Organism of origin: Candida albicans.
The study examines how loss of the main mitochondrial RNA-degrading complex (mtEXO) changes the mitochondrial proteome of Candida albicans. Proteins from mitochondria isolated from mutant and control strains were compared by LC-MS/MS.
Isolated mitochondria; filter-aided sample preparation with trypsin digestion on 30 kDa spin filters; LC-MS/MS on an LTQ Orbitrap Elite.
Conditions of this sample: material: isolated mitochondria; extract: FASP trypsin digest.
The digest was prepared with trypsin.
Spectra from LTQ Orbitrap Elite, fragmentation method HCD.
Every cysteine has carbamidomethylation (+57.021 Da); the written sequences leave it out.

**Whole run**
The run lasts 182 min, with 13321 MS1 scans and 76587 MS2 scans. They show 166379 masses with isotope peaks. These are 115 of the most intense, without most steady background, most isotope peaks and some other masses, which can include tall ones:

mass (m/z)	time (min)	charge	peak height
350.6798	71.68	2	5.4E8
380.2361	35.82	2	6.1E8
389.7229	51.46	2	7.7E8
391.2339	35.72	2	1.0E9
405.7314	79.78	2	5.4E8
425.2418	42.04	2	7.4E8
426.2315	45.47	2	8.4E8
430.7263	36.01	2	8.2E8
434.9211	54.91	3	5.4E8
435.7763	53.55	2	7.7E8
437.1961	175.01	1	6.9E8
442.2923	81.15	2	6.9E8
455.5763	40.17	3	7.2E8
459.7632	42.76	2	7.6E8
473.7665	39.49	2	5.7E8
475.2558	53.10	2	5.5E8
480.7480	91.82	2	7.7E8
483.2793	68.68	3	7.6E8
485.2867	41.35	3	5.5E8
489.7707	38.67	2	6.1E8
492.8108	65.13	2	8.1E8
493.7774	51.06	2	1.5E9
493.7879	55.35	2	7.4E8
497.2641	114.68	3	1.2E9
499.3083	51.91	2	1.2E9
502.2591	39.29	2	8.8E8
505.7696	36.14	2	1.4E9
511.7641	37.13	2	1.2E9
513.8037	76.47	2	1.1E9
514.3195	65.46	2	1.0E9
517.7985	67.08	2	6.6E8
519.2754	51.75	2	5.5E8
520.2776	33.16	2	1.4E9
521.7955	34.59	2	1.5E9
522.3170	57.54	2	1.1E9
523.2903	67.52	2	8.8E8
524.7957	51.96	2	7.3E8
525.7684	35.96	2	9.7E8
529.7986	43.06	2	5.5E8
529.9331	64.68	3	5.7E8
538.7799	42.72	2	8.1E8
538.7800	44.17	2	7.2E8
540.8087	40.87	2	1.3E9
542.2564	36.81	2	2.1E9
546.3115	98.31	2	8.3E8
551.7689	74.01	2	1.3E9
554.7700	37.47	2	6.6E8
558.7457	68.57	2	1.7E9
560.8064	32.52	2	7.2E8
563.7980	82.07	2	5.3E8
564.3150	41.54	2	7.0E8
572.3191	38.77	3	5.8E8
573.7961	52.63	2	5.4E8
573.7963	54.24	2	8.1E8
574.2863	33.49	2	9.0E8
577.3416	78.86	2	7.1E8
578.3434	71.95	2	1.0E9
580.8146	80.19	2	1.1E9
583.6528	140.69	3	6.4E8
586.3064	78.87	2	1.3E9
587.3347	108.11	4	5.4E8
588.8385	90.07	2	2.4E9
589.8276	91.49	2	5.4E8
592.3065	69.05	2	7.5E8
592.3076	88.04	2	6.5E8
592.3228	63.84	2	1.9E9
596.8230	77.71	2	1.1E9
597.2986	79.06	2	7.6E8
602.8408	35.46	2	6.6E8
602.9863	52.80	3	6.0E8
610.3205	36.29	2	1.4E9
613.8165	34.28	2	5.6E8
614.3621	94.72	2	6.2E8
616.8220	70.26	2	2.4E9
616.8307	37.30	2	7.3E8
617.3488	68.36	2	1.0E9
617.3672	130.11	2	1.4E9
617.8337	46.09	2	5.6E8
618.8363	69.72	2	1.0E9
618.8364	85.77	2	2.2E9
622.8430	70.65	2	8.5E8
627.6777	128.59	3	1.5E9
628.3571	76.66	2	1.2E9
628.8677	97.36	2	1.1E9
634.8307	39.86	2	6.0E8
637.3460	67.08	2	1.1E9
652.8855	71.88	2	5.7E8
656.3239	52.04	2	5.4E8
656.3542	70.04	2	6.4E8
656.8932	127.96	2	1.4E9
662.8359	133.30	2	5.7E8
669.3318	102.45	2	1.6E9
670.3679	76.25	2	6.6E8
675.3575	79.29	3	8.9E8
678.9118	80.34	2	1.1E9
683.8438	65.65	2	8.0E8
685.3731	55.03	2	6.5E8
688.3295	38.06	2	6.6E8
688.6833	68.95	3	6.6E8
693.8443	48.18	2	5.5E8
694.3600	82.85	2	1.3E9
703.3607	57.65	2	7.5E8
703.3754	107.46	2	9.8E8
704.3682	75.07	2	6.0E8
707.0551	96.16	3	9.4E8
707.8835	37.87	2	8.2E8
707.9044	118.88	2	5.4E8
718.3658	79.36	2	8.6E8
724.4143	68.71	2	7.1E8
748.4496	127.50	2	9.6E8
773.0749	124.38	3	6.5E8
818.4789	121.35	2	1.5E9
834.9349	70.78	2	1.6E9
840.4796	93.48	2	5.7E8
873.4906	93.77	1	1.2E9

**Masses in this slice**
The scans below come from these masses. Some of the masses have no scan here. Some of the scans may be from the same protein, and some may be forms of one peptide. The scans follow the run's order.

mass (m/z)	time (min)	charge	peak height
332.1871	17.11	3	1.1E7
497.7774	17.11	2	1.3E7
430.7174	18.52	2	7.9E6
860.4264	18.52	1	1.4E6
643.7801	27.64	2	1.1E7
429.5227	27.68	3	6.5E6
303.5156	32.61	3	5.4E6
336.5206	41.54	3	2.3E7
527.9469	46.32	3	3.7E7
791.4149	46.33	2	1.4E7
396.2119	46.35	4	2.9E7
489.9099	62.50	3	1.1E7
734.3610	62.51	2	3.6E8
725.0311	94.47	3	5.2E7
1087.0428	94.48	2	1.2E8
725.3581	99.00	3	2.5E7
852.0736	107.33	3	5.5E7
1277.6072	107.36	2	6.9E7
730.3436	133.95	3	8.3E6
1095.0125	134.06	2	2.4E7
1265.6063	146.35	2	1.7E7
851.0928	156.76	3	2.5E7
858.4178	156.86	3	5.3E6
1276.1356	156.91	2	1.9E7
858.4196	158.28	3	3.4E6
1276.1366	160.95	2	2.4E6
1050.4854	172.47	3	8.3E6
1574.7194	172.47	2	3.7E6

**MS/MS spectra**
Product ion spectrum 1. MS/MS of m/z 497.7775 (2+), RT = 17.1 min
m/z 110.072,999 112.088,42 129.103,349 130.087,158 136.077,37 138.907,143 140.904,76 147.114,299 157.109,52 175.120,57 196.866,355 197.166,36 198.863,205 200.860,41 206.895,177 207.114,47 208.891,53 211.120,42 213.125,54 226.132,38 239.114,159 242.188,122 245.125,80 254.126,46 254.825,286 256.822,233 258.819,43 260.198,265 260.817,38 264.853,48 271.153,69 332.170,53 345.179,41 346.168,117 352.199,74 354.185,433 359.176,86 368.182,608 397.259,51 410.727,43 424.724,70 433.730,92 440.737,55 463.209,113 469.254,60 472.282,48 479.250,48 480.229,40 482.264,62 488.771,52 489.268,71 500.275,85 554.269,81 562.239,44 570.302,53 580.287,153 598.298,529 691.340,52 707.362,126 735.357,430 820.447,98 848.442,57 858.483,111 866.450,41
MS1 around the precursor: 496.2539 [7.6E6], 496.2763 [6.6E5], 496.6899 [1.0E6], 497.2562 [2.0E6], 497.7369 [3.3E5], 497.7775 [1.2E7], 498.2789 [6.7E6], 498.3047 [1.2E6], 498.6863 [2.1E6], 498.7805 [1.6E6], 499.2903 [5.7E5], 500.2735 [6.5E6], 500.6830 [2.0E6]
Putative IDs:
  RNPETHLK (98%)
Marked peaks: immonium H 110.072, immonium R-NH3 112.088, y1-H2O 129.103, y1-NH3 130.087, y1 147.114, int. TH-CO 211.120, int. TH 239.114, y2-H2O 242.188, b2-NH3 254.126, y2 260.198, b2 271.153, int. THL 352.199, b6-H2O++ 359.176, b6++ 368.182, y3 397.259, b7++ 424.724, precursor-H2O++ 488.771, precursor-NH3++ 489.268, a5 570.302, b5-H2O 580.287, b5 598.298, a6 707.362, b6 735.357, a7 820.447, b7 848.442

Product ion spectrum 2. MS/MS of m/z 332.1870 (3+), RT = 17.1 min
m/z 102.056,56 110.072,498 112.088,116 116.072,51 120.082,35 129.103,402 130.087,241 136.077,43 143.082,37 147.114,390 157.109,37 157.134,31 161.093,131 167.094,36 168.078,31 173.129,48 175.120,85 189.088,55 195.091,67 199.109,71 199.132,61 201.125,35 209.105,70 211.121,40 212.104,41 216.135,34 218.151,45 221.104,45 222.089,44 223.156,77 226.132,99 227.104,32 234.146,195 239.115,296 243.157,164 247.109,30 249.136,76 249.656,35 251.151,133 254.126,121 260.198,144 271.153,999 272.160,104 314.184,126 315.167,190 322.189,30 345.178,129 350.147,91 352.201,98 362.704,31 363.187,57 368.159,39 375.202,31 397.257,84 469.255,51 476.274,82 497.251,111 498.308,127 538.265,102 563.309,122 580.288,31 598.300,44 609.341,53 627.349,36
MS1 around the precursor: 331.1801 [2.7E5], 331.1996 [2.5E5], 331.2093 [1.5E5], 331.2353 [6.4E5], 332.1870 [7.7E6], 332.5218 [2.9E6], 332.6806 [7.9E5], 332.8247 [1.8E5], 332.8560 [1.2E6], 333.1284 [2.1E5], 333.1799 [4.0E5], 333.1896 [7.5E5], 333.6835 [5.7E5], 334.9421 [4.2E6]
Same neutral mass as scan 1, in a different charge state and at about the same time. Recurring here: that scan's b2, b5, y1, y2 and y3.
Putative IDs:
  RNPETHLK (99%)
Marked peaks: immonium E 102.056, immonium H 110.072, immonium R-NH3 112.088, y1-H2O 129.103, y1-NH3 130.087, y1 147.114, int. PE-CO 199.109, y3++ 199.132, int. TH-CO 211.121, int. NP 212.104, int. TH-H2O 221.104, int. HL-CO 223.156, int. PE 227.104, int. TH 239.115, a2 243.157, y4++ 249.656, int. HL 251.151, b2-NH3 254.126, y2 260.198, b2 271.153, int. ETH-H2O 350.147, int. THL 352.201, y6++ 362.704, int. ETH 368.159, y3 397.257, a4 469.255, b4 497.251, y4 498.308, b5-H2O 580.288, b5 598.300, y5-H2O 609.341, y5 627.349

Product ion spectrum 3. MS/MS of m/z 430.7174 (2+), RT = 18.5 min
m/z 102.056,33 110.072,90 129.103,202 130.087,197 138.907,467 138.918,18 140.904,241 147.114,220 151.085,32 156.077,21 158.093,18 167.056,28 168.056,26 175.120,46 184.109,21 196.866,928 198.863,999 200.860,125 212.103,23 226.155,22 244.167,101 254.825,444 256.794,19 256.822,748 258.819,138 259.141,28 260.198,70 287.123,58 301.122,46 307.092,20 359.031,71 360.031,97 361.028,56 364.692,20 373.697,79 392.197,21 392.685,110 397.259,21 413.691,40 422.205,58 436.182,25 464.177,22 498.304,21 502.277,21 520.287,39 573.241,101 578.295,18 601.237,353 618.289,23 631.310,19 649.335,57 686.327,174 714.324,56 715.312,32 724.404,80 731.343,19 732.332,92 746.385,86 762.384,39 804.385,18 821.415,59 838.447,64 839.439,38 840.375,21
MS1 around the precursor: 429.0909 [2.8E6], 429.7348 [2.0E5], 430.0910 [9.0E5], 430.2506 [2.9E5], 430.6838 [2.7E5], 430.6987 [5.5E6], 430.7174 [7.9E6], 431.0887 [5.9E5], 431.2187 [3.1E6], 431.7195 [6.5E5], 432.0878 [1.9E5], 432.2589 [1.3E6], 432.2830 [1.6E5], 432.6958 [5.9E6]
Relative to scan 2, this peptide measures about 134.12 Da lighter. The peaks in common include that scan's y1, y2, y3 and y4. Moved by the same mass: that scan's b5 to 464.177 (b4 here).
Putative IDs:
  NPETHLK and a sodium ion in place of a proton (+21.982 Da), position not fixed by the fragments (90%)
Marked peaks: immonium H 110.072, y1-H2O 129.103, y1-NH3 130.087, y1 147.114, a2 184.109, b2 212.103, y2 260.198, b5++ 301.122, y6-H2O++ 364.692, y6++ 373.697, y3 397.259, precursor-NH3++ 422.205, a4 436.182, b4 464.177, y4 498.304, a5 573.241, b5 601.237, y5 649.335, a6 686.327, b6 714.324, y6 746.385

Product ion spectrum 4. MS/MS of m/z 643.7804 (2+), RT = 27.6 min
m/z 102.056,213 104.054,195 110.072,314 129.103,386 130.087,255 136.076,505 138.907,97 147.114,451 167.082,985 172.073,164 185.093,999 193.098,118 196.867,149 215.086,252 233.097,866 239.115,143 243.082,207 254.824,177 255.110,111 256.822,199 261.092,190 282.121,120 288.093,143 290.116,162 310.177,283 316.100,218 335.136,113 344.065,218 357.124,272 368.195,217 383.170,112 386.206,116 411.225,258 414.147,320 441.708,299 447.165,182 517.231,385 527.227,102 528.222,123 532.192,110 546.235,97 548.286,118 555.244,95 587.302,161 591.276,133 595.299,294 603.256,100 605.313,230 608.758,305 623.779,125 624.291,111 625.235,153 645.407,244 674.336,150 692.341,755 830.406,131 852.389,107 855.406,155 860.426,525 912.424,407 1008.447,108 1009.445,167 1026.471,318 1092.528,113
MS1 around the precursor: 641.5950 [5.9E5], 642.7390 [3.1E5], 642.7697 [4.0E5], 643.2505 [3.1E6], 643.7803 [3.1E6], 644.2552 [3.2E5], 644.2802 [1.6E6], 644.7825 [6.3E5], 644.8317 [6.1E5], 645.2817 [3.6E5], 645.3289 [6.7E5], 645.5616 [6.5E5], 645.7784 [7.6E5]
Putative IDs:
  EMNGYSGHTYK (99%)
Marked peaks: a1 102.056, immonium M 104.054, immonium H 110.072, y1-H2O 129.103, y1-NH3 130.087, immonium Y 136.076, y1 147.114, int. NG 172.073, a2 233.097, int. HT 239.115, b2-H2O 243.082, b2 261.092, int. SGH 282.121, y2 310.177, int. NGY 335.136, b3-H2O 357.124, int. SGHT 383.170, y3 411.225, b4-H2O 414.147, y4 548.286, y5-H2O 587.302, y5 605.313, y6-H2O 674.336, y6 692.341, y7 855.406, y8 912.424, y9-NH3 1009.445, y9 1026.471

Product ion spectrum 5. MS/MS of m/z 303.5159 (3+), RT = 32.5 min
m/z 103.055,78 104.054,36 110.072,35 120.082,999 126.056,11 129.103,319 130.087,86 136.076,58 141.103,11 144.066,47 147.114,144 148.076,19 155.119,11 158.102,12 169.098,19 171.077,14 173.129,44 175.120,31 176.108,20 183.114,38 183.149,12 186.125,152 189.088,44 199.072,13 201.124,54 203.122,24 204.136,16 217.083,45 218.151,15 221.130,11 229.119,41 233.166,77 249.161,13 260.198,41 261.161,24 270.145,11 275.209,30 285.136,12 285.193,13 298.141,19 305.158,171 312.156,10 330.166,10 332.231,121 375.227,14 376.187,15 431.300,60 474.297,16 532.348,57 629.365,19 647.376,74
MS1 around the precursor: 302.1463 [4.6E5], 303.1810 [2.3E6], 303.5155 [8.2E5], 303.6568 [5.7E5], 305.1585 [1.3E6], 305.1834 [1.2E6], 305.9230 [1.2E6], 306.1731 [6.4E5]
Putative IDs:
  FLDTVGKK via the M+1 peak (99%)
Marked peaks: immonium F 120.082, y1-H2O 129.103, y1-NH3 130.087, y1 147.114, int. TV-CO 173.129, int. TV-H2O 183.114, int. GK 186.125, int. DT-CO 189.088, int. DT-H2O 199.072, int. TV 201.124, int. DT 217.083, int. LD 229.119, a2 233.166, b2 261.161, y2 275.209, int. VGK 285.193, int. LDT-H2O 312.156, int. LDT 330.166, y3 332.231, b3 376.187, y4 431.300, y5 532.348, y6-H2O 629.365, y6 647.376

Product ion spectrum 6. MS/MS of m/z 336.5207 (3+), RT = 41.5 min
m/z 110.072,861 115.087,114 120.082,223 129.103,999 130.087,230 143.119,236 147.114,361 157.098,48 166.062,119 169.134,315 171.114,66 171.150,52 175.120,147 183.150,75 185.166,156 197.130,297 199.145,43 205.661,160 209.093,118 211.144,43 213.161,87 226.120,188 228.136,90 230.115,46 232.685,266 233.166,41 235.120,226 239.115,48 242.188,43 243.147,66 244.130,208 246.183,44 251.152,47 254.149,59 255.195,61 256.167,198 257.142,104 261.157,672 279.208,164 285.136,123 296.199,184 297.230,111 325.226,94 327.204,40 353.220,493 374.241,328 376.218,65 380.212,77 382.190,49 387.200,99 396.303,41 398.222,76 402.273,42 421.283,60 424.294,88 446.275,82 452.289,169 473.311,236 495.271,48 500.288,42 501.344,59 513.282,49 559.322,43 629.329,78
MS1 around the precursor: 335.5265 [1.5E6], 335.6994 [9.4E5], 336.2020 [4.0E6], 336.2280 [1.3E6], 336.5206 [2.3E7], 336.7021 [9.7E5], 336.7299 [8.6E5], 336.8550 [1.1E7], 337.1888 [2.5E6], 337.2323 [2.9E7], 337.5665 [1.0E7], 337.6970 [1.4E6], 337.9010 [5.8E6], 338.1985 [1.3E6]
Putative IDs:
  PHFIHTQK (55%)
Marked peaks: immonium H 110.072, immonium F 120.082, y1-H2O 129.103, y1-NH3 130.087, y1 147.114, b2 235.120, y4++ 257.142, y3 376.218, b3 382.190, int. HFI 398.222, b4 495.271, y4 513.282

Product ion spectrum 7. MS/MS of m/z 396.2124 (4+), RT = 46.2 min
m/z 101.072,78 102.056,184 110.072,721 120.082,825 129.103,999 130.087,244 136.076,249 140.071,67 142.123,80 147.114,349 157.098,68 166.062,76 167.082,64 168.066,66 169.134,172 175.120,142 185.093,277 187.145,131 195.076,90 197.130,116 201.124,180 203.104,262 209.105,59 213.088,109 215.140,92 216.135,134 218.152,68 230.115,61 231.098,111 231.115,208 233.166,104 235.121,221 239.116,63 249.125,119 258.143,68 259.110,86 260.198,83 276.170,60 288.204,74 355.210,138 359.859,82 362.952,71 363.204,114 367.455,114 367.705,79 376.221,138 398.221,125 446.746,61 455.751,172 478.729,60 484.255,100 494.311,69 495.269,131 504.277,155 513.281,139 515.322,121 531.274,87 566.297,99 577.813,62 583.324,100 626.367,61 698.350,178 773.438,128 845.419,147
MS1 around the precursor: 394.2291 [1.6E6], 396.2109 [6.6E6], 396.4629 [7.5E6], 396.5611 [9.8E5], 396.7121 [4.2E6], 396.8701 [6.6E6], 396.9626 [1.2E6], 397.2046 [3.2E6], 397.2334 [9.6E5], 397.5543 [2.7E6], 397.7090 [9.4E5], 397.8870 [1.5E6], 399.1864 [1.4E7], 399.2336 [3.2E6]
Putative IDs:
  DPSKFPHFIHTQK (99%)
Marked peaks: immonium Q 101.072, immonium H 110.072, immonium F 120.082, y1-H2O 129.103, y1-NH3 130.087, y1 147.114, a2 185.093, b2-H2O 195.076, b2 213.088, int. SKF 363.204, y12++++ 367.455, y12++++ iso1 367.705, y3 376.221, int. HFI 398.221, y7-H2O++ 446.746, y7++ 455.751, y4-H2O 495.269, y8++ 504.277, y4 513.281, y9++ 577.813, y5 626.367, y6 773.438
Probable second peptide in the scan: LTEFDVEHAK, charge 3, m/z 396.87; its peaks: b2 215.140, y2 218.152, y3 355.210, y4 484.255, y5 583.324, y6 698.350, y7 845.419

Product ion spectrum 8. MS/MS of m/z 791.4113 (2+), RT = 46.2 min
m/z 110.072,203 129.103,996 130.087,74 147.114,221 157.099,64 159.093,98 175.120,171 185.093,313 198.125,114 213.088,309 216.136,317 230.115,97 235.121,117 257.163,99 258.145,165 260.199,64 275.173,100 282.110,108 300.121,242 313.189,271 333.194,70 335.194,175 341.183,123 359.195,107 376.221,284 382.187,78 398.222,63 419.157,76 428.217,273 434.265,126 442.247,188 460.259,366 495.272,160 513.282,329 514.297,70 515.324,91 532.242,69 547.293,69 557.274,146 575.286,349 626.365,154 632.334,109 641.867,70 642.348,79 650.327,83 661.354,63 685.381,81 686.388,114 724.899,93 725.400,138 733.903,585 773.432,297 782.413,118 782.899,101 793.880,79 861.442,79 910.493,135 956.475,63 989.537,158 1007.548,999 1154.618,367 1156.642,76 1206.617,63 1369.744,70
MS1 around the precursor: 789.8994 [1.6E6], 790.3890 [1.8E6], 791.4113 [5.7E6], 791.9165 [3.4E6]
Same neutral mass as scan 7, at another charge and at about the same time. Shared peaks include that scan's b2, y1, y3, y4, y5 and y6.
Putative IDs:
  DPSKFPHFIHTQK (90%)
Marked peaks: immonium H 110.072, y1-H2O 129.103, y1-NH3 130.087, y1 147.114, a2 185.093, int. SK-H2O 198.125, b2 213.088, int. SK 216.136, int. TQ 230.115, int. PH 235.121, y2-H2O 257.163, y2-NH3 258.145, y2 275.173, b3-H2O 282.110, b3 300.121, int. PSK 313.189, y3-NH3 359.195, y3 376.221, int. FPH 382.187, int. HFI 398.222, b4 428.217, int. PSKF 460.259, y4-H2O 495.272, y4 513.282, a5 547.293, b5-H2O 557.274, b5 575.286, y5 626.365, int. PHFIH 632.334, y11++ 685.381, y12-H2O++ 724.899, y12-H2O++ iso1 725.400, y12++ 733.903, y6 773.432, precursor-H2O++ 782.413, precursor-NH3++ 782.899, y7 910.493, b8 956.475, y8-H2O 989.537, y8 1007.548, y9 1154.618, b10 1206.617, y11 1369.744

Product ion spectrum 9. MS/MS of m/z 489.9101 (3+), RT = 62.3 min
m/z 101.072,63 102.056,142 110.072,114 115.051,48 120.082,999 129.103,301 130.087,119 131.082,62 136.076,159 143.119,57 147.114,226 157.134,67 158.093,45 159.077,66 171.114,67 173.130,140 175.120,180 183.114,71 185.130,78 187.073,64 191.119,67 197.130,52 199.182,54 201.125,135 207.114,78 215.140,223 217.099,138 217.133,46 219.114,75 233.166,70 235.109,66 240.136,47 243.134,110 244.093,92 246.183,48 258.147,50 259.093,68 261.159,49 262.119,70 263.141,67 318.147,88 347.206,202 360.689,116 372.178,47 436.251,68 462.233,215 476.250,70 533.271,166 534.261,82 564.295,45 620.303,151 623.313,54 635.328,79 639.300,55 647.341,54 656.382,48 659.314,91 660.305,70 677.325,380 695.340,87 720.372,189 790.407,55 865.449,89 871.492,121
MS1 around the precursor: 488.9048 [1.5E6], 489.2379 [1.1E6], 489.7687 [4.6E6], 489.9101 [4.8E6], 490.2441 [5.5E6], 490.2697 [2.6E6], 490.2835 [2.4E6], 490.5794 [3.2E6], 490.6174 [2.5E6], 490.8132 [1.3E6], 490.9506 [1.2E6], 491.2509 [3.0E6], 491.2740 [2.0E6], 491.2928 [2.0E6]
Putative IDs:
  FSTVGGELGSADTAR (99%)
Marked peaks: immonium E 102.056, int. GG 115.051, immonium F 120.082, int. SA-CO 131.082, int. LG-CO 143.119, y1-NH3 158.093, int. SA 159.077, int. LG 171.114, int. TV-CO 173.130, y1 175.120, int. TV-H2O 183.114, int. GE 187.073, int. TV 201.125, a2 207.114, int. EL-CO 215.140, b2-H2O 217.099, b2 235.109, int. TVG-H2O 240.136, int. EL 243.134, int. GGE 244.093, int. TVG 258.147, b3-H2O 318.147, y3 347.206, y4 462.233, y5 533.271, y6 620.303, y7-H2O 659.314, b7-H2O 660.305, y7 677.325, y8 790.407

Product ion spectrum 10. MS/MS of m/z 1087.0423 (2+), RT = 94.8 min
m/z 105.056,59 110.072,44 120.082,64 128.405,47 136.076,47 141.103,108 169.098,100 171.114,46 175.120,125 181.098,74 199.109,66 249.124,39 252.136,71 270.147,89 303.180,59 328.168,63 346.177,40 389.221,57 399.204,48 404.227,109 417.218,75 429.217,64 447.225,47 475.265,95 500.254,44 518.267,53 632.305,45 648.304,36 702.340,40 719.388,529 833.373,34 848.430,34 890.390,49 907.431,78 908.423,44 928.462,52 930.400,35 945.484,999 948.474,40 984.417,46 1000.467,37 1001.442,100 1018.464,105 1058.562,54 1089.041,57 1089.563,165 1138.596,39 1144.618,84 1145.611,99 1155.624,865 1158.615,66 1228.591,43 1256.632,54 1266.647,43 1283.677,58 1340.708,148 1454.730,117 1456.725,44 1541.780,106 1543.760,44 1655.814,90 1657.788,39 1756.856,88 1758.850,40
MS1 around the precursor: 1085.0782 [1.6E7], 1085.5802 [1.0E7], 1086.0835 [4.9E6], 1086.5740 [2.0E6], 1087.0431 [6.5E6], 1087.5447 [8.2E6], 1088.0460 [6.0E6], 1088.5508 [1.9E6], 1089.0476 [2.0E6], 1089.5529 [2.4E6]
Putative IDs:
  APTFTNSNGQPIPEPFATQR (99%)
Marked peaks: immonium F 120.082, a2 141.103, b2 169.098, int. PT-CO 171.114, y1 175.120, int. PT-H2O 181.098, int. PT 199.109, int. TF 249.124, b3-H2O 252.136, b3 270.147, y2 303.180, int. PTF-H2O 328.168, int. PTF 346.177, a4 389.221, b4-H2O 399.204, y3 404.227, b4 417.218, int. PTFT 447.225, y4 475.265, b5-H2O 500.254, b5 518.267, b6 632.305, int. PTFTNS 648.304, y6 719.388, b8 833.373, y7 848.430, b9 890.390, y8-NH3 928.462, y8 945.484, b10-H2O 1000.467, b10-NH3 1001.442, b10 1018.464, y9 1058.562, y10-NH3 1138.596, y10 1155.624, b12 1228.591, y11-NH3 1266.647, y11 1283.677, y12 1340.708, y13 1454.730, y14 1541.780, y15 1655.814, y16 1756.856

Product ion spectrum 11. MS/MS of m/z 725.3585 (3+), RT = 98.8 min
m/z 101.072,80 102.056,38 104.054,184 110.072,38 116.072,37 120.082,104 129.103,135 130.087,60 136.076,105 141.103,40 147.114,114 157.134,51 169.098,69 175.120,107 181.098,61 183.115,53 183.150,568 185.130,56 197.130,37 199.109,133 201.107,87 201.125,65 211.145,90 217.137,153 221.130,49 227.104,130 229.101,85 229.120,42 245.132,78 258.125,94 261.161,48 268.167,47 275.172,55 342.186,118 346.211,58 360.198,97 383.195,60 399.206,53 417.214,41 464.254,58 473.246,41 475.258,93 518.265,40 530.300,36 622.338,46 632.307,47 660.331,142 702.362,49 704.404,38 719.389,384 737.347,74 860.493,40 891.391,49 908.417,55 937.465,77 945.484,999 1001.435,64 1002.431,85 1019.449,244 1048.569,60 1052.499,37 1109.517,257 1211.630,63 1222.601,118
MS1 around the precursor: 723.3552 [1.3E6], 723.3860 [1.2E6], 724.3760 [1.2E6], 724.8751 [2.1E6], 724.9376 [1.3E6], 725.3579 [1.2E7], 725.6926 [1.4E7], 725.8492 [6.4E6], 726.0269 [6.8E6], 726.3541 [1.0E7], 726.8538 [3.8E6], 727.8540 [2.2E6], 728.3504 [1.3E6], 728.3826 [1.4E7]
Relative to scan 10, this peptide measures about 0.98 Da heavier. The peaks in common include scan 10's b2, b4, b5, b6, y1, y6 and y8. Shifted by that mass: scan 10's b9 to 891.391, b10 to 1019.449.
Putative IDs:
  APTFTNSN(+0.98)GQPIPEPFATQR (95%)
Marked peaks: immonium Q 101.072, immonium E 102.056, immonium F 120.082, a2 141.103, b2 169.098, y1 175.120, y6++ 360.198, b4-H2O 399.206, b4 417.214, y8++ 473.246, b5 518.265, y5 622.338, b6 632.307, y6-NH3 702.362, y6 719.389, b9 891.391, y8 945.484, b10-H2O 1001.435, b10-NH3 1002.431, b10 1019.449

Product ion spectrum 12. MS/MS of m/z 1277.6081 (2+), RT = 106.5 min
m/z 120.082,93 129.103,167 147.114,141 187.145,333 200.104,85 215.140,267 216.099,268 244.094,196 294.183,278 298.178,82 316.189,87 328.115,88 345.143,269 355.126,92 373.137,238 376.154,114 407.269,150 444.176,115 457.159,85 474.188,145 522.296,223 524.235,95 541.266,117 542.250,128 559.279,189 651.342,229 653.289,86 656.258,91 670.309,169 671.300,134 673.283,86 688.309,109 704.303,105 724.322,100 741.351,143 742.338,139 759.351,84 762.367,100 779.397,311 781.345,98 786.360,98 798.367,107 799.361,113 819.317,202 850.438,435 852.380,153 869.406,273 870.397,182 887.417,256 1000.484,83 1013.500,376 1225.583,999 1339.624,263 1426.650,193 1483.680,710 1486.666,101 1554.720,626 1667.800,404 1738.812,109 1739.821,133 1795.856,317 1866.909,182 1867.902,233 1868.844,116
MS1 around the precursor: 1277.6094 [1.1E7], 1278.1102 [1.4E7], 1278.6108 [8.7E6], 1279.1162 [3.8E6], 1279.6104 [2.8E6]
Putative IDs:
  TLTNEEAGALAGSNPDYAQEDLFK (99%)
Marked peaks: immonium F 120.082, y1-H2O 129.103, y1 147.114, a2 187.145, int. AQ 200.104, b2 215.140, int. TN 216.099, int. NE 244.094, y2 294.183, b3-H2O 298.178, b3 316.189, int. TNE 345.143, int. NEE-H2O 355.126, int. NEE 373.137, int. PDY 376.154, y3 407.269, int. NEEA 444.176, int. TNEE 474.188, y4 522.296, b5-H2O 541.266, b5-NH3 542.250, b5 559.279, y5 651.342, b6-H2O 670.309, b6-NH3 671.300, b6 688.309, b7-H2O 741.351, y13++ 742.338, b7 759.351, y6-NH3 762.367, y6 779.397, b8-H2O 798.367, b8-NH3 799.361, y7 850.438, b9-H2O 869.406, b9-NH3 870.397, b9 887.417, y8 1013.500, y10 1225.583, y11 1339.624, y12 1426.650, y13 1483.680, y14 1554.720, y15 1667.800, y17 1795.856, y18 1866.909, y18 iso1 1867.902

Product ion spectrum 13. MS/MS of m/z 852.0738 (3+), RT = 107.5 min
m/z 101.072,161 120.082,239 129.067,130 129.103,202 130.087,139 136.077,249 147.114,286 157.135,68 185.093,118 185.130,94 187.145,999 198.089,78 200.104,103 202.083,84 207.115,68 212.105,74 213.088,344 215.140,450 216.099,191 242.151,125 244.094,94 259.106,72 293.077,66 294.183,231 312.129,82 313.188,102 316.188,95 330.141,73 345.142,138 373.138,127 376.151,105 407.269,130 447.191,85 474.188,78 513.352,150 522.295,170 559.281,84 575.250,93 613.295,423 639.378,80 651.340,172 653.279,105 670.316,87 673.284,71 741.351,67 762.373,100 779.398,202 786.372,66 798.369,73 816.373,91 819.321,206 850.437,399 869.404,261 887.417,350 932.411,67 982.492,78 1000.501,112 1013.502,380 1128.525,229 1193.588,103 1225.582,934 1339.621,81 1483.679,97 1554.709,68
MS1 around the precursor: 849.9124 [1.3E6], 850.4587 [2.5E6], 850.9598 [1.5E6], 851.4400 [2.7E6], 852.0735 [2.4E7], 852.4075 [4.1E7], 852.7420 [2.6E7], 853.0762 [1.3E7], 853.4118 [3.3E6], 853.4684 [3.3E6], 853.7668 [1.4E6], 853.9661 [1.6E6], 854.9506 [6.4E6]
The same neutral mass as scan 12, at another charge. The peaks in common include that scan's y5, y6, y7, y8, y10, y11, y13 and y14.
Putative IDs:
  TLTNEEAGALAGSNPDYAQEDLFK (99%)
Marked peaks: immonium Q 101.072, immonium F 120.082, int. AG 129.067, y1-H2O 129.103, y1-NH3 130.087, immonium Y 136.077, y1 147.114, int. AL-CO 157.135, int. PD-CO 185.093, int. AL 185.130, a2 187.145, int. TN-H2O 198.089, int. AQ 200.104, int. SN 202.083, int. NP 212.105, int. PD 213.088, b2 215.140, int. TN 216.099, int. GAL 242.151, int. NE 244.094, int. GSN 259.106, y2 294.183, int. AGAL 313.188, b3 316.188, int. AGSN 330.141, int. TNE 345.142, int. NEE 373.138, int. PDY 376.151, y3 407.269, int. PDYA 447.191, int. TNEE 474.188, y4 522.295, b5 559.281, int. PDYAQ 575.250, y10++ 613.295, y5 651.340, y11++ 670.316, b7-H2O 741.351, y6-NH3 762.373, y6 779.398, b8-H2O 798.369, b8 816.373, y7 850.437, b9-H2O 869.404, b9 887.417, b10-H2O 982.492, b10 1000.501, y8 1013.502, y9 1128.525, y10 1225.582, y11 1339.621, y13 1483.679, y14 1554.709

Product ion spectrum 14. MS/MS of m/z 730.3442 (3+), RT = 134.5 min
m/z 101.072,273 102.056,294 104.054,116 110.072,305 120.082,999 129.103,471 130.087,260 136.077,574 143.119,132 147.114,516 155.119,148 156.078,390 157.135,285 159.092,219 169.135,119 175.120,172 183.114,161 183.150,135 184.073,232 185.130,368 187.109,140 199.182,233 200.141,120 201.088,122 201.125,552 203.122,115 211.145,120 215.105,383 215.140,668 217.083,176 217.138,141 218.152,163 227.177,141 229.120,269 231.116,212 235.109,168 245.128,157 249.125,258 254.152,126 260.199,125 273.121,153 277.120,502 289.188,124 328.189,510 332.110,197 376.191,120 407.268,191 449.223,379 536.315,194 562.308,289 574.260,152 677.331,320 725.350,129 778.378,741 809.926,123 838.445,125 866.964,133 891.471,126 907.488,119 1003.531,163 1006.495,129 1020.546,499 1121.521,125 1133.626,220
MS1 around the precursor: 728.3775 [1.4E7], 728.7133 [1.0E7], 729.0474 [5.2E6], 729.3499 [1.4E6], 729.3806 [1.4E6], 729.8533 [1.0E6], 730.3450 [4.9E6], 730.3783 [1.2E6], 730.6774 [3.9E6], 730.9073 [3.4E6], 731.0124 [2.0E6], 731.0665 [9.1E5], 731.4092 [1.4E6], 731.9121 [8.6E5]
Putative IDs:
  GSGAYGVFEVTDDITDICAAK (99%)
Marked peaks: immonium E 102.056, immonium F 120.082, y1-H2O 129.103, y1-NH3 130.087, immonium Y 136.077, y1 147.114, b3-H2O 184.073, y2-H2O 200.141, y2-NH3 201.125, y2 218.152, a4 245.128, b4 273.121, y3 289.188, int. TDD 332.110, int. VFE 376.191, y4 449.223, y5 562.308, b7-H2O 574.260, y6 677.331, y7 778.378, y8 891.471, y9 1006.495, y10 1121.521
Probable second peptide in the scan: VDLLNQEIEFLK, charge 2, m/z 730.91; its peaks: b2 215.105, y2 260.199, b3 328.189, y3 407.268, y4 536.315, y8 1020.546, y9 1133.626

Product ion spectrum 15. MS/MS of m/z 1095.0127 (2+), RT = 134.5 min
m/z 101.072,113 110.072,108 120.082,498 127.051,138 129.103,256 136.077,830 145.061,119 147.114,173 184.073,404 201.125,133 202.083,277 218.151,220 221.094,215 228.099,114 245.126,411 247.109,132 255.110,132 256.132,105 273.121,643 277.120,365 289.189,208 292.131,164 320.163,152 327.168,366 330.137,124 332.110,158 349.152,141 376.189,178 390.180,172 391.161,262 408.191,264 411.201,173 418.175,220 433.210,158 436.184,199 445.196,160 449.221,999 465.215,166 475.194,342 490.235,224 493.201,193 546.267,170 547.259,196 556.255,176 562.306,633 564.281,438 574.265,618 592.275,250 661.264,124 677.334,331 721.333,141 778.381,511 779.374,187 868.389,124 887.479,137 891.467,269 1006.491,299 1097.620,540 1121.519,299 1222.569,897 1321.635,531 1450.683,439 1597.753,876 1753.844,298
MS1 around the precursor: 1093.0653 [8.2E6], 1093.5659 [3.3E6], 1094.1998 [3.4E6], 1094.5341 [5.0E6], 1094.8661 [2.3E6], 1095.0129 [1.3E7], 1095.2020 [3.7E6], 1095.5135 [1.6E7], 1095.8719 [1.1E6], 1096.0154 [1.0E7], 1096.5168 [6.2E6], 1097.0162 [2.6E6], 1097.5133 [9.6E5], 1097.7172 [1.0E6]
The same neutral mass as scan 14, at another charge and at about the same time. The peaks in common include that scan's y3, y4, y5, y6, y7, y8, y9 and y10.
Putative IDs:
  GSGAYGVFEVTDDITDICAAK (99%)
Marked peaks: immonium F 120.082, b2-H2O 127.051, y1-H2O 129.103, immonium Y 136.077, b2 145.061, y1 147.114, b3-H2O 184.073, y2-NH3 201.125, b3 202.083, y2 218.151, int. YG 221.094, a4 245.126, b4-H2O 255.110, b4 273.121, int. FE 277.120, y3 289.189, int. GAY 292.131, int. YGV 320.163, int. TDD 332.110, int. GAYG 349.152, int. VFE 376.189, a5 408.191, b5-H2O 418.175, int. GVFE 433.210, b5 436.184, int. EVTD 445.196, y4 449.221, a6 465.215, b6-H2O 475.194, b6 493.201, y5 562.306, a7 564.281, b7-H2O 574.265, b7 592.275, y6 677.334, b8-H2O 721.333, y7 778.381, b9 868.389, y8 891.467, y9 1006.491, y10 1121.519, y11 1222.569, y12 1321.635, y13 1450.683, y14 1597.753, y16 1753.844

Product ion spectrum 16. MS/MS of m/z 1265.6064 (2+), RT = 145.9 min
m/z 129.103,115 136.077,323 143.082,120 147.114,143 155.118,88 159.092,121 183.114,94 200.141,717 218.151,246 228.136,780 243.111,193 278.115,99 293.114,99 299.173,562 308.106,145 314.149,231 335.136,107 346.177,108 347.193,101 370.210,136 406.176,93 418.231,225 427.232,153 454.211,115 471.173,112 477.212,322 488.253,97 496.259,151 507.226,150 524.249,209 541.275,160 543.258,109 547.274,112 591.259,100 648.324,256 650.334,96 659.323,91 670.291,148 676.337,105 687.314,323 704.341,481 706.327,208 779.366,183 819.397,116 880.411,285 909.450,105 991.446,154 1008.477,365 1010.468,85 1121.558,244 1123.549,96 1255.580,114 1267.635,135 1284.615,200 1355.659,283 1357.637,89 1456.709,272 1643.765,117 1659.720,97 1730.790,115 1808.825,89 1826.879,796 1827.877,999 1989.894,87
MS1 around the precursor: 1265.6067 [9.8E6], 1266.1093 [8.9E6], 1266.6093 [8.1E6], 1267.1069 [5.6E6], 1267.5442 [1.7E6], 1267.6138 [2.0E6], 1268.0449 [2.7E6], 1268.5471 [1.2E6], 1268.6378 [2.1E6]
Putative IDs:
  NIAAGNYPSWTAYIQTMTEAEAK (99%)
Marked peaks: y1-H2O 129.103, immonium Y 136.077, int. AA 143.082, y1 147.114, immonium W 159.092, a2 200.141, y2 218.151, b2 228.136, int. AGN 243.111, int. NY 278.115, b3 299.173, int. AAGN 314.149, int. GNY 335.136, y3 347.193, b4 370.210, int. AGNY 406.176, y4 418.231, b5 427.232, b6-NH3 524.249, b6 541.275, int. PSWTA 543.258, y5 547.274, y6 648.324, b7-NH3 687.314, b7 704.341, int. PSWTAY 706.327, y7 779.366, y8 880.411, y9-NH3 991.446, y9 1008.477, y10 1121.558, y11 1284.615, y12 1355.659, y13 1456.709, y16 1826.879, y16 iso1 1827.877

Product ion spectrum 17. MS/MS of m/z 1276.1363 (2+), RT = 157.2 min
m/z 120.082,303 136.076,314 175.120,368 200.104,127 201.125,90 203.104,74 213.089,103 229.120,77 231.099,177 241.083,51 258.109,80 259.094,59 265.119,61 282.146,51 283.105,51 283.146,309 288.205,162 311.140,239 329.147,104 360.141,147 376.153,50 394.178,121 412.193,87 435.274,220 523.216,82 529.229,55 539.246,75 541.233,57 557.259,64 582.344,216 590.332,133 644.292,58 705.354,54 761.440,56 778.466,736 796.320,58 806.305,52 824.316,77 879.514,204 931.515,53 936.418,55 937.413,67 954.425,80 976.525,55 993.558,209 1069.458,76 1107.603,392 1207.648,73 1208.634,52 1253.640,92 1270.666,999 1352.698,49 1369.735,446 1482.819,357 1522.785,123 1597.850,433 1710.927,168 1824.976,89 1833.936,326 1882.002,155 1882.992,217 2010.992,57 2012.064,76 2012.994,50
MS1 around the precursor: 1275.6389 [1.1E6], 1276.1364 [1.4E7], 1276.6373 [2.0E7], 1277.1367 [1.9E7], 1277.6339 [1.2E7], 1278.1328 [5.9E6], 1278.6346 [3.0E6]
Putative IDs:
  FYTEEGNLDLVYNNTPVFFIR (99%)
Marked peaks: immonium F 120.082, immonium Y 136.076, y1 175.120, int. LD-CO 201.125, int. TE-CO 203.104, int. TE-H2O 213.089, int. LD 229.120, int. TE 231.099, int. EE-H2O 241.083, int. EE 259.094, int. YT 265.119, a2 283.146, y2 288.205, b2 311.140, int. TEE 360.141, b3-H2O 394.178, b3 412.193, y3 435.274, b4 541.233, y4 582.344, y6-NH3 761.440, y6 778.466, b7-NH3 824.316, y7 879.514, b8-H2O 936.418, b8 954.425, y8-NH3 976.525, y8 993.558, b9 1069.458, y9 1107.603, y10-NH3 1253.640, y10 1270.666, y11-NH3 1352.698, y11 1369.735, y12 1482.819, y13 1597.850, y14 1710.927, y15 1824.976, y16 1882.002, y16 iso1 1882.992

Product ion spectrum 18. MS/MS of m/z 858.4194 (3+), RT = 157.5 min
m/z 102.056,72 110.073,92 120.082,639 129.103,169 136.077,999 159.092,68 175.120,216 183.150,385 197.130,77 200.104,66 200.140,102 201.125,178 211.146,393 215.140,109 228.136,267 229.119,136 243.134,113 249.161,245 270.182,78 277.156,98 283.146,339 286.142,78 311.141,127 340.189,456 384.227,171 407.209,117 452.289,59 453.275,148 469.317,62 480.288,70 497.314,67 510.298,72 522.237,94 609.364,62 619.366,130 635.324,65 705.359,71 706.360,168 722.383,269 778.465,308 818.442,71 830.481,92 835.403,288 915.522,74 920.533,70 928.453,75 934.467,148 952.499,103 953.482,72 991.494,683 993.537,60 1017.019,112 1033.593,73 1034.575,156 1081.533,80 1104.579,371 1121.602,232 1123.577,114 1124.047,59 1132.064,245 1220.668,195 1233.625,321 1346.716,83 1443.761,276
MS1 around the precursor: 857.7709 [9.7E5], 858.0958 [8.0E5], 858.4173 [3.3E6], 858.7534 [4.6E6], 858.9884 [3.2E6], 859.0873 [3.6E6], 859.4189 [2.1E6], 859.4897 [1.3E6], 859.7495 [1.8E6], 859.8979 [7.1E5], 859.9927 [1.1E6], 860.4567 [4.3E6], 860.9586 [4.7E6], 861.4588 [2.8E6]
Putative IDs:
  FYTEEGNLDLVYNNTPVFFIR and a sodium ion in place of a proton (+21.982 Da), position not fixed by the fragments (40%)
Marked peaks: immonium E 102.056, immonium F 120.082, immonium Y 136.077, y1 175.120, a2 283.146, b2 311.141, y6 778.465, y16++ 952.499, y17++ 1017.019, y18++ 1081.533, y19++ 1132.064

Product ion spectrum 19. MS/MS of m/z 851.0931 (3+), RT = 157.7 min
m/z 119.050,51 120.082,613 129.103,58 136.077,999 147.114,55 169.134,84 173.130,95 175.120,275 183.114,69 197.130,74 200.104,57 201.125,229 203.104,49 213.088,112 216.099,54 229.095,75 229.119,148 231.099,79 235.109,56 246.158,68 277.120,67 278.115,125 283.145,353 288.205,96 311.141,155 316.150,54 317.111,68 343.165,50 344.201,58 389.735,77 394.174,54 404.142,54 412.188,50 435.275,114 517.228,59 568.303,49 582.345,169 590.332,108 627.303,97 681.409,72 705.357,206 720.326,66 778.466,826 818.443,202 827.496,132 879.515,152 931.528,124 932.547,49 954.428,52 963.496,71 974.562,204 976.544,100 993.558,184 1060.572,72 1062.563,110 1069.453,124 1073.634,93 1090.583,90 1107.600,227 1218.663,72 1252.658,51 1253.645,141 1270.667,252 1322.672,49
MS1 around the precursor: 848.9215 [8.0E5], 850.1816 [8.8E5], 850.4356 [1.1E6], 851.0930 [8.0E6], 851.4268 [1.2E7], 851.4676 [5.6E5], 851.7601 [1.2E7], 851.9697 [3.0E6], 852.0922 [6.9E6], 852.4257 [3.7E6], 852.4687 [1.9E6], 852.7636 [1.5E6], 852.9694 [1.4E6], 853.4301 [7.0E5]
The same neutral mass as scan 17, in a different charge state and at about the same time. The peaks in common include that scan's y2, y3, y4, y6, y7, y8, y9 and y10.
Putative IDs:
  FYTEEGNLDLVYNNTPVFFIR (99%)
Marked peaks: immonium F 120.082, immonium Y 136.077, int. PV-CO 169.134, y1 175.120, int. PV 197.130, int. LD-CO 201.125, int. TE-CO 203.104, int. TE-H2O 213.088, int. NT 216.099, int. NN 229.095, int. LD 229.119, int. TE 231.099, int. YN 278.115, a2 283.145, y2 288.205, b2 311.141, int. NLD 343.165, int. PVF 344.201, y6++ 389.735, b3-H2O 394.174, b3 412.188, y3 435.275, y4 582.345, y5 681.409, y6 778.466, y7 879.515, b8 954.428, y8 993.558, b9 1069.453, y9-NH3 1090.583, y9 1107.600, y10-H2O 1252.658, y10-NH3 1253.645, y10 1270.667

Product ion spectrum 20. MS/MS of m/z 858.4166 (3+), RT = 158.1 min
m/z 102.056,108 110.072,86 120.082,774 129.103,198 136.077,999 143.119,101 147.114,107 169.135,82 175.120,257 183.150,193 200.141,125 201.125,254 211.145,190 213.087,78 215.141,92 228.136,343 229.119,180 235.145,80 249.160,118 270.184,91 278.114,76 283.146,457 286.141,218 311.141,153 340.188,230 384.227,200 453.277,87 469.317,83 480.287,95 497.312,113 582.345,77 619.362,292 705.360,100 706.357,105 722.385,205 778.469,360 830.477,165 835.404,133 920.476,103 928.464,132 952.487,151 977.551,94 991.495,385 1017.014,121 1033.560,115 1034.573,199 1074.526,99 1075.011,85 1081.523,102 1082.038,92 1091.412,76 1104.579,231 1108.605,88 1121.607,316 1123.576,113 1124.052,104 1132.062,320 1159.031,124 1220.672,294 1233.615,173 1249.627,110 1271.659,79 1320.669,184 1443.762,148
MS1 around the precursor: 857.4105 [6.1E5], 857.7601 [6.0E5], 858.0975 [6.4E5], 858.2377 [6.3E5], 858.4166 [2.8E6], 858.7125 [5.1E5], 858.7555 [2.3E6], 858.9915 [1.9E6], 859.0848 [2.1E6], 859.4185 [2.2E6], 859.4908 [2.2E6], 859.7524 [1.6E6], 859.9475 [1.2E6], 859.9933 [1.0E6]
Putative IDs:
  FYTEEGNLDLVYNNTPVFFIR + a sodium ion in place of a proton (+21.982 Da) (site open) (40%)
Marked peaks: immonium E 102.056, immonium F 120.082, immonium Y 136.077, y1 175.120, a2 283.146, b2 311.141, y4 582.345, y6 778.469, y16++ 952.487, y17++ 1017.014, y18++ 1081.523, y19++ 1132.062

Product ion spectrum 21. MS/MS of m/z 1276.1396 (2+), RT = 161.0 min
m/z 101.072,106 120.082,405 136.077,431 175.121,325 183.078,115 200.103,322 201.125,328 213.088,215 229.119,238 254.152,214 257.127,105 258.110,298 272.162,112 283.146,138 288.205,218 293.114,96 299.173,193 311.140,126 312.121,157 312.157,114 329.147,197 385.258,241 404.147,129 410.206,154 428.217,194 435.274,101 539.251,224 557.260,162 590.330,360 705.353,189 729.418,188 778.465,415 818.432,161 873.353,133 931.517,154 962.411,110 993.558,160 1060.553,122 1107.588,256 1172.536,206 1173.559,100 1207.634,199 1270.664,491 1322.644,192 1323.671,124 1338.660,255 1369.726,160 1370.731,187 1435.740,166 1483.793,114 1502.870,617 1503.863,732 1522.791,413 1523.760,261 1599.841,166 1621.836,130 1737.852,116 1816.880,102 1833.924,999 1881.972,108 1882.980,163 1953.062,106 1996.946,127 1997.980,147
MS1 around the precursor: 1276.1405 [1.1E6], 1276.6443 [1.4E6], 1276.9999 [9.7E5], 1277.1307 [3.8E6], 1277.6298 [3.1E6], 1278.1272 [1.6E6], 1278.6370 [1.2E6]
Same precursor as scan 17, but 4 min later. Recurring here: that scan's y1, y2, y3, y6, y8, y9, y10 and y11.
Putative IDs:
  FYTEEGNLDLVYNNTPVFFIR (99%)
Marked peaks: immonium F 120.082, immonium Y 136.077, y1 175.121, a2 283.146, y2 288.205, b2 311.140, y3 435.274, y6 778.465, y8 993.558, y9 1107.588, y10 1270.664, y11 1369.726, y11 iso1 1370.731
Probable second peptide in the scan: EVAQEYPDVSLDFELLDNTSLR, charge 2, m/z 1277.13; its peaks: b2 229.119, b4 428.217, b5 557.260, y5 590.330, y6 705.353, y10 1207.634, y12 1435.740, y13 1522.791, y16 1833.924

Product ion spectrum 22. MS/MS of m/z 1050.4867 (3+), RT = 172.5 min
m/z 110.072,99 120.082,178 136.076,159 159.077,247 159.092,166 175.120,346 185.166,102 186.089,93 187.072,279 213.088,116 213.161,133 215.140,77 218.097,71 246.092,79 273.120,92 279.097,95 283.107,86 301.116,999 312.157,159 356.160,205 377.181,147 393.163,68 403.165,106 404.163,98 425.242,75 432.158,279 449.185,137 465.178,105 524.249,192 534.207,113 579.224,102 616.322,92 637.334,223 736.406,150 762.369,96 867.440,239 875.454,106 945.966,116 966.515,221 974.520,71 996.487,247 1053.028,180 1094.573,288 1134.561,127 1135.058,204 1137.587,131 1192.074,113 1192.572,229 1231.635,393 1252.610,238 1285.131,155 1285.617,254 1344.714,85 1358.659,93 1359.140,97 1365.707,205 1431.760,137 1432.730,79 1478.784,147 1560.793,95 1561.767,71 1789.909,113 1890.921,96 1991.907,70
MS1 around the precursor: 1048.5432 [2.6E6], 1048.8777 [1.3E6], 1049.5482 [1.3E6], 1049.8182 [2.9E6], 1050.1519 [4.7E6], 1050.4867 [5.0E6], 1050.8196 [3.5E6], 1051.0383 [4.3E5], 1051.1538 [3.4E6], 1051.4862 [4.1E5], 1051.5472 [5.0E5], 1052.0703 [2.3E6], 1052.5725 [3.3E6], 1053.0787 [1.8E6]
Putative IDs:
  DANMFWDYLTSNEESIHQVMVLFSDR via the M+2 peak (99%)
Marked peaks: immonium H 110.072, immonium F 120.082, immonium Y 136.076, a2 159.077, immonium W 159.092, y1 175.120, int. VL-CO 185.166, int. AN 186.089, b2 187.072, int. VL 213.161, int. LT 215.140, int. NM-CO 218.097, int. NM 246.092, a3 273.120, int. DY 279.097, b3-H2O 283.107, b3 301.116, y3 377.181, int. NMF 393.163, a4 404.163, b4 432.158, int. FWD 449.185, int. WDY 465.178, y4 524.249, b5 579.224, y10++ 616.322, y5 637.334, y6 736.406, y7 867.440, y16++ 945.966, y8 966.515, y17++ 996.487, y18++ 1053.028, y9 1094.573, y19++ 1134.561, y19++ iso1 1135.058, y20++ 1192.074, y20++ iso1 1192.572, y10 1231.635, y11 1344.714, y22++ 1358.659, y12 1431.760, y13 1560.793, y16 1890.921

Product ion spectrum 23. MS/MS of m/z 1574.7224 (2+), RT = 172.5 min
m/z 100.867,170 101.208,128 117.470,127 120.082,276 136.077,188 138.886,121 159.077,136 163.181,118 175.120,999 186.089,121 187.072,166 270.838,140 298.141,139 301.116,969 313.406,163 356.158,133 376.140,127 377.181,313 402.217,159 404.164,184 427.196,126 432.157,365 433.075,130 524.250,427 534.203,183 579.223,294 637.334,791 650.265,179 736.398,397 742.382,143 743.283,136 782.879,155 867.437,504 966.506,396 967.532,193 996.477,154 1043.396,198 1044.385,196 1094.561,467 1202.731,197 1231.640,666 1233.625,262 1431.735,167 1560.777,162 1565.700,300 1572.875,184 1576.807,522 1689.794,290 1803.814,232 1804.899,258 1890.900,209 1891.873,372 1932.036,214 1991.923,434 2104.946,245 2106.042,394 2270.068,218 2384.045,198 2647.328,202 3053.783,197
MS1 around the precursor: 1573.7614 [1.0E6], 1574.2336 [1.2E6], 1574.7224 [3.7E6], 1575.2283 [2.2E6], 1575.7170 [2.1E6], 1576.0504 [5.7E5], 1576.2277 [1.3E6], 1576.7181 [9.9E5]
Putative IDs:
  DANMFWDYLTSNEESIHQVMVLFSDR via the M+1 peak (99%)
Marked peaks: immonium F 120.082, immonium Y 136.077, a2 159.077, y1 175.120, int. AN 186.089, b2 187.072, b3 301.116, y3 377.181, b4 432.157, y4 524.250, b5 579.223, y5 637.334, y6 736.398, y7 867.437, y8 966.506, y17++ 996.477, b8 1043.396, y9 1094.561, y10 1231.640, y12 1431.735, y13 1560.777, precursor-NH3++ 1565.700, y14 1689.794, y16 1890.900, y17 1991.923

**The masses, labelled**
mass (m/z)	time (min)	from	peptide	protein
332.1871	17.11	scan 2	RNPETHLK	CAT1
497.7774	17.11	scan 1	RNPETHLK	CAT1
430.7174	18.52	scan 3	NPETHLK and a sodium ion in place of a proton (+21.982 Da), position not fixed by the fragments	CAT1
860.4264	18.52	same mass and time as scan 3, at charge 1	NPETHLK with a sodium ion in place of a proton (+21.982 Da) (unlocalised)	CAT1
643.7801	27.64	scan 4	EMNGYSGHTYK	CAT1
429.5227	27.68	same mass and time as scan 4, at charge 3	EMNGYSGHTYK	CAT1
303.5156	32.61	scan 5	FLDTVGKK via the M+1 peak	CAT1
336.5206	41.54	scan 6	PHFIHTQK (uncertain)	CAT1, if the peptide is right
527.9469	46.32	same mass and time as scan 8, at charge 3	DPSKFPHFIHTQK	CAT1
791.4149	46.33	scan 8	DPSKFPHFIHTQK	CAT1
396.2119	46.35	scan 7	DPSKFPHFIHTQK	CAT1
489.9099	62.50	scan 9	FSTVGGELGSADTAR	CAT1
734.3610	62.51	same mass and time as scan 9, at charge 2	FSTVGGELGSADTAR	CAT1
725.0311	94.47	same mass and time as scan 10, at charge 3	APTFTNSNGQPIPEPFATQR	CAT1
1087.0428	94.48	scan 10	APTFTNSNGQPIPEPFATQR	CAT1
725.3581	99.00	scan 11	APTFTNSN(+0.98)GQPIPEPFATQR	CAT1
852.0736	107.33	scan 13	TLTNEEAGALAGSNPDYAQEDLFK	CAT1
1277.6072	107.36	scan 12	TLTNEEAGALAGSNPDYAQEDLFK	CAT1
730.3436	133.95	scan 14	GSGAYGVFEVTDDITDICAAK	CAT1
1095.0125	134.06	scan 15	GSGAYGVFEVTDDITDICAAK	CAT1
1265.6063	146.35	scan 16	NIAAGNYPSWTAYIQTMTEAEAK	CAT1
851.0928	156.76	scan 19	FYTEEGNLDLVYNNTPVFFIR	CAT1
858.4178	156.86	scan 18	FYTEEGNLDLVYNNTPVFFIR with a sodium ion in place of a proton (+21.982 Da); the site is not settled (only a guess)	CAT1, if the peptide is right
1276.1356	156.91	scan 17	FYTEEGNLDLVYNNTPVFFIR	CAT1
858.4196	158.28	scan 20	FYTEEGNLDLVYNNTPVFFIR and a sodium ion in place of a proton (+21.982 Da), position not fixed by the fragments (only a guess)	CAT1, if the peptide is right
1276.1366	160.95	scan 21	FYTEEGNLDLVYNNTPVFFIR	CAT1
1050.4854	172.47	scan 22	DANMFWDYLTSNEESIHQVMVLFSDR via the M+2 peak	CAT1
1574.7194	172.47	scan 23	DANMFWDYLTSNEESIHQVMVLFSDR via the M+1 peak	CAT1

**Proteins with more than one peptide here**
- Scans 1, 2, 3, 4, 5, 7, 8, 9, 10, 11, 12, 13, 14, 15, 16, 17, 19, 21, 22 and 23: 12 peptides of Peroxisomal catalase (CAT1, O13289). These scans cover residues 2-21, 56-84, 91-105, 114-181, 189-199 and 222-268 of its 485 residues. Scans 6, 18 and 20 may belong here too.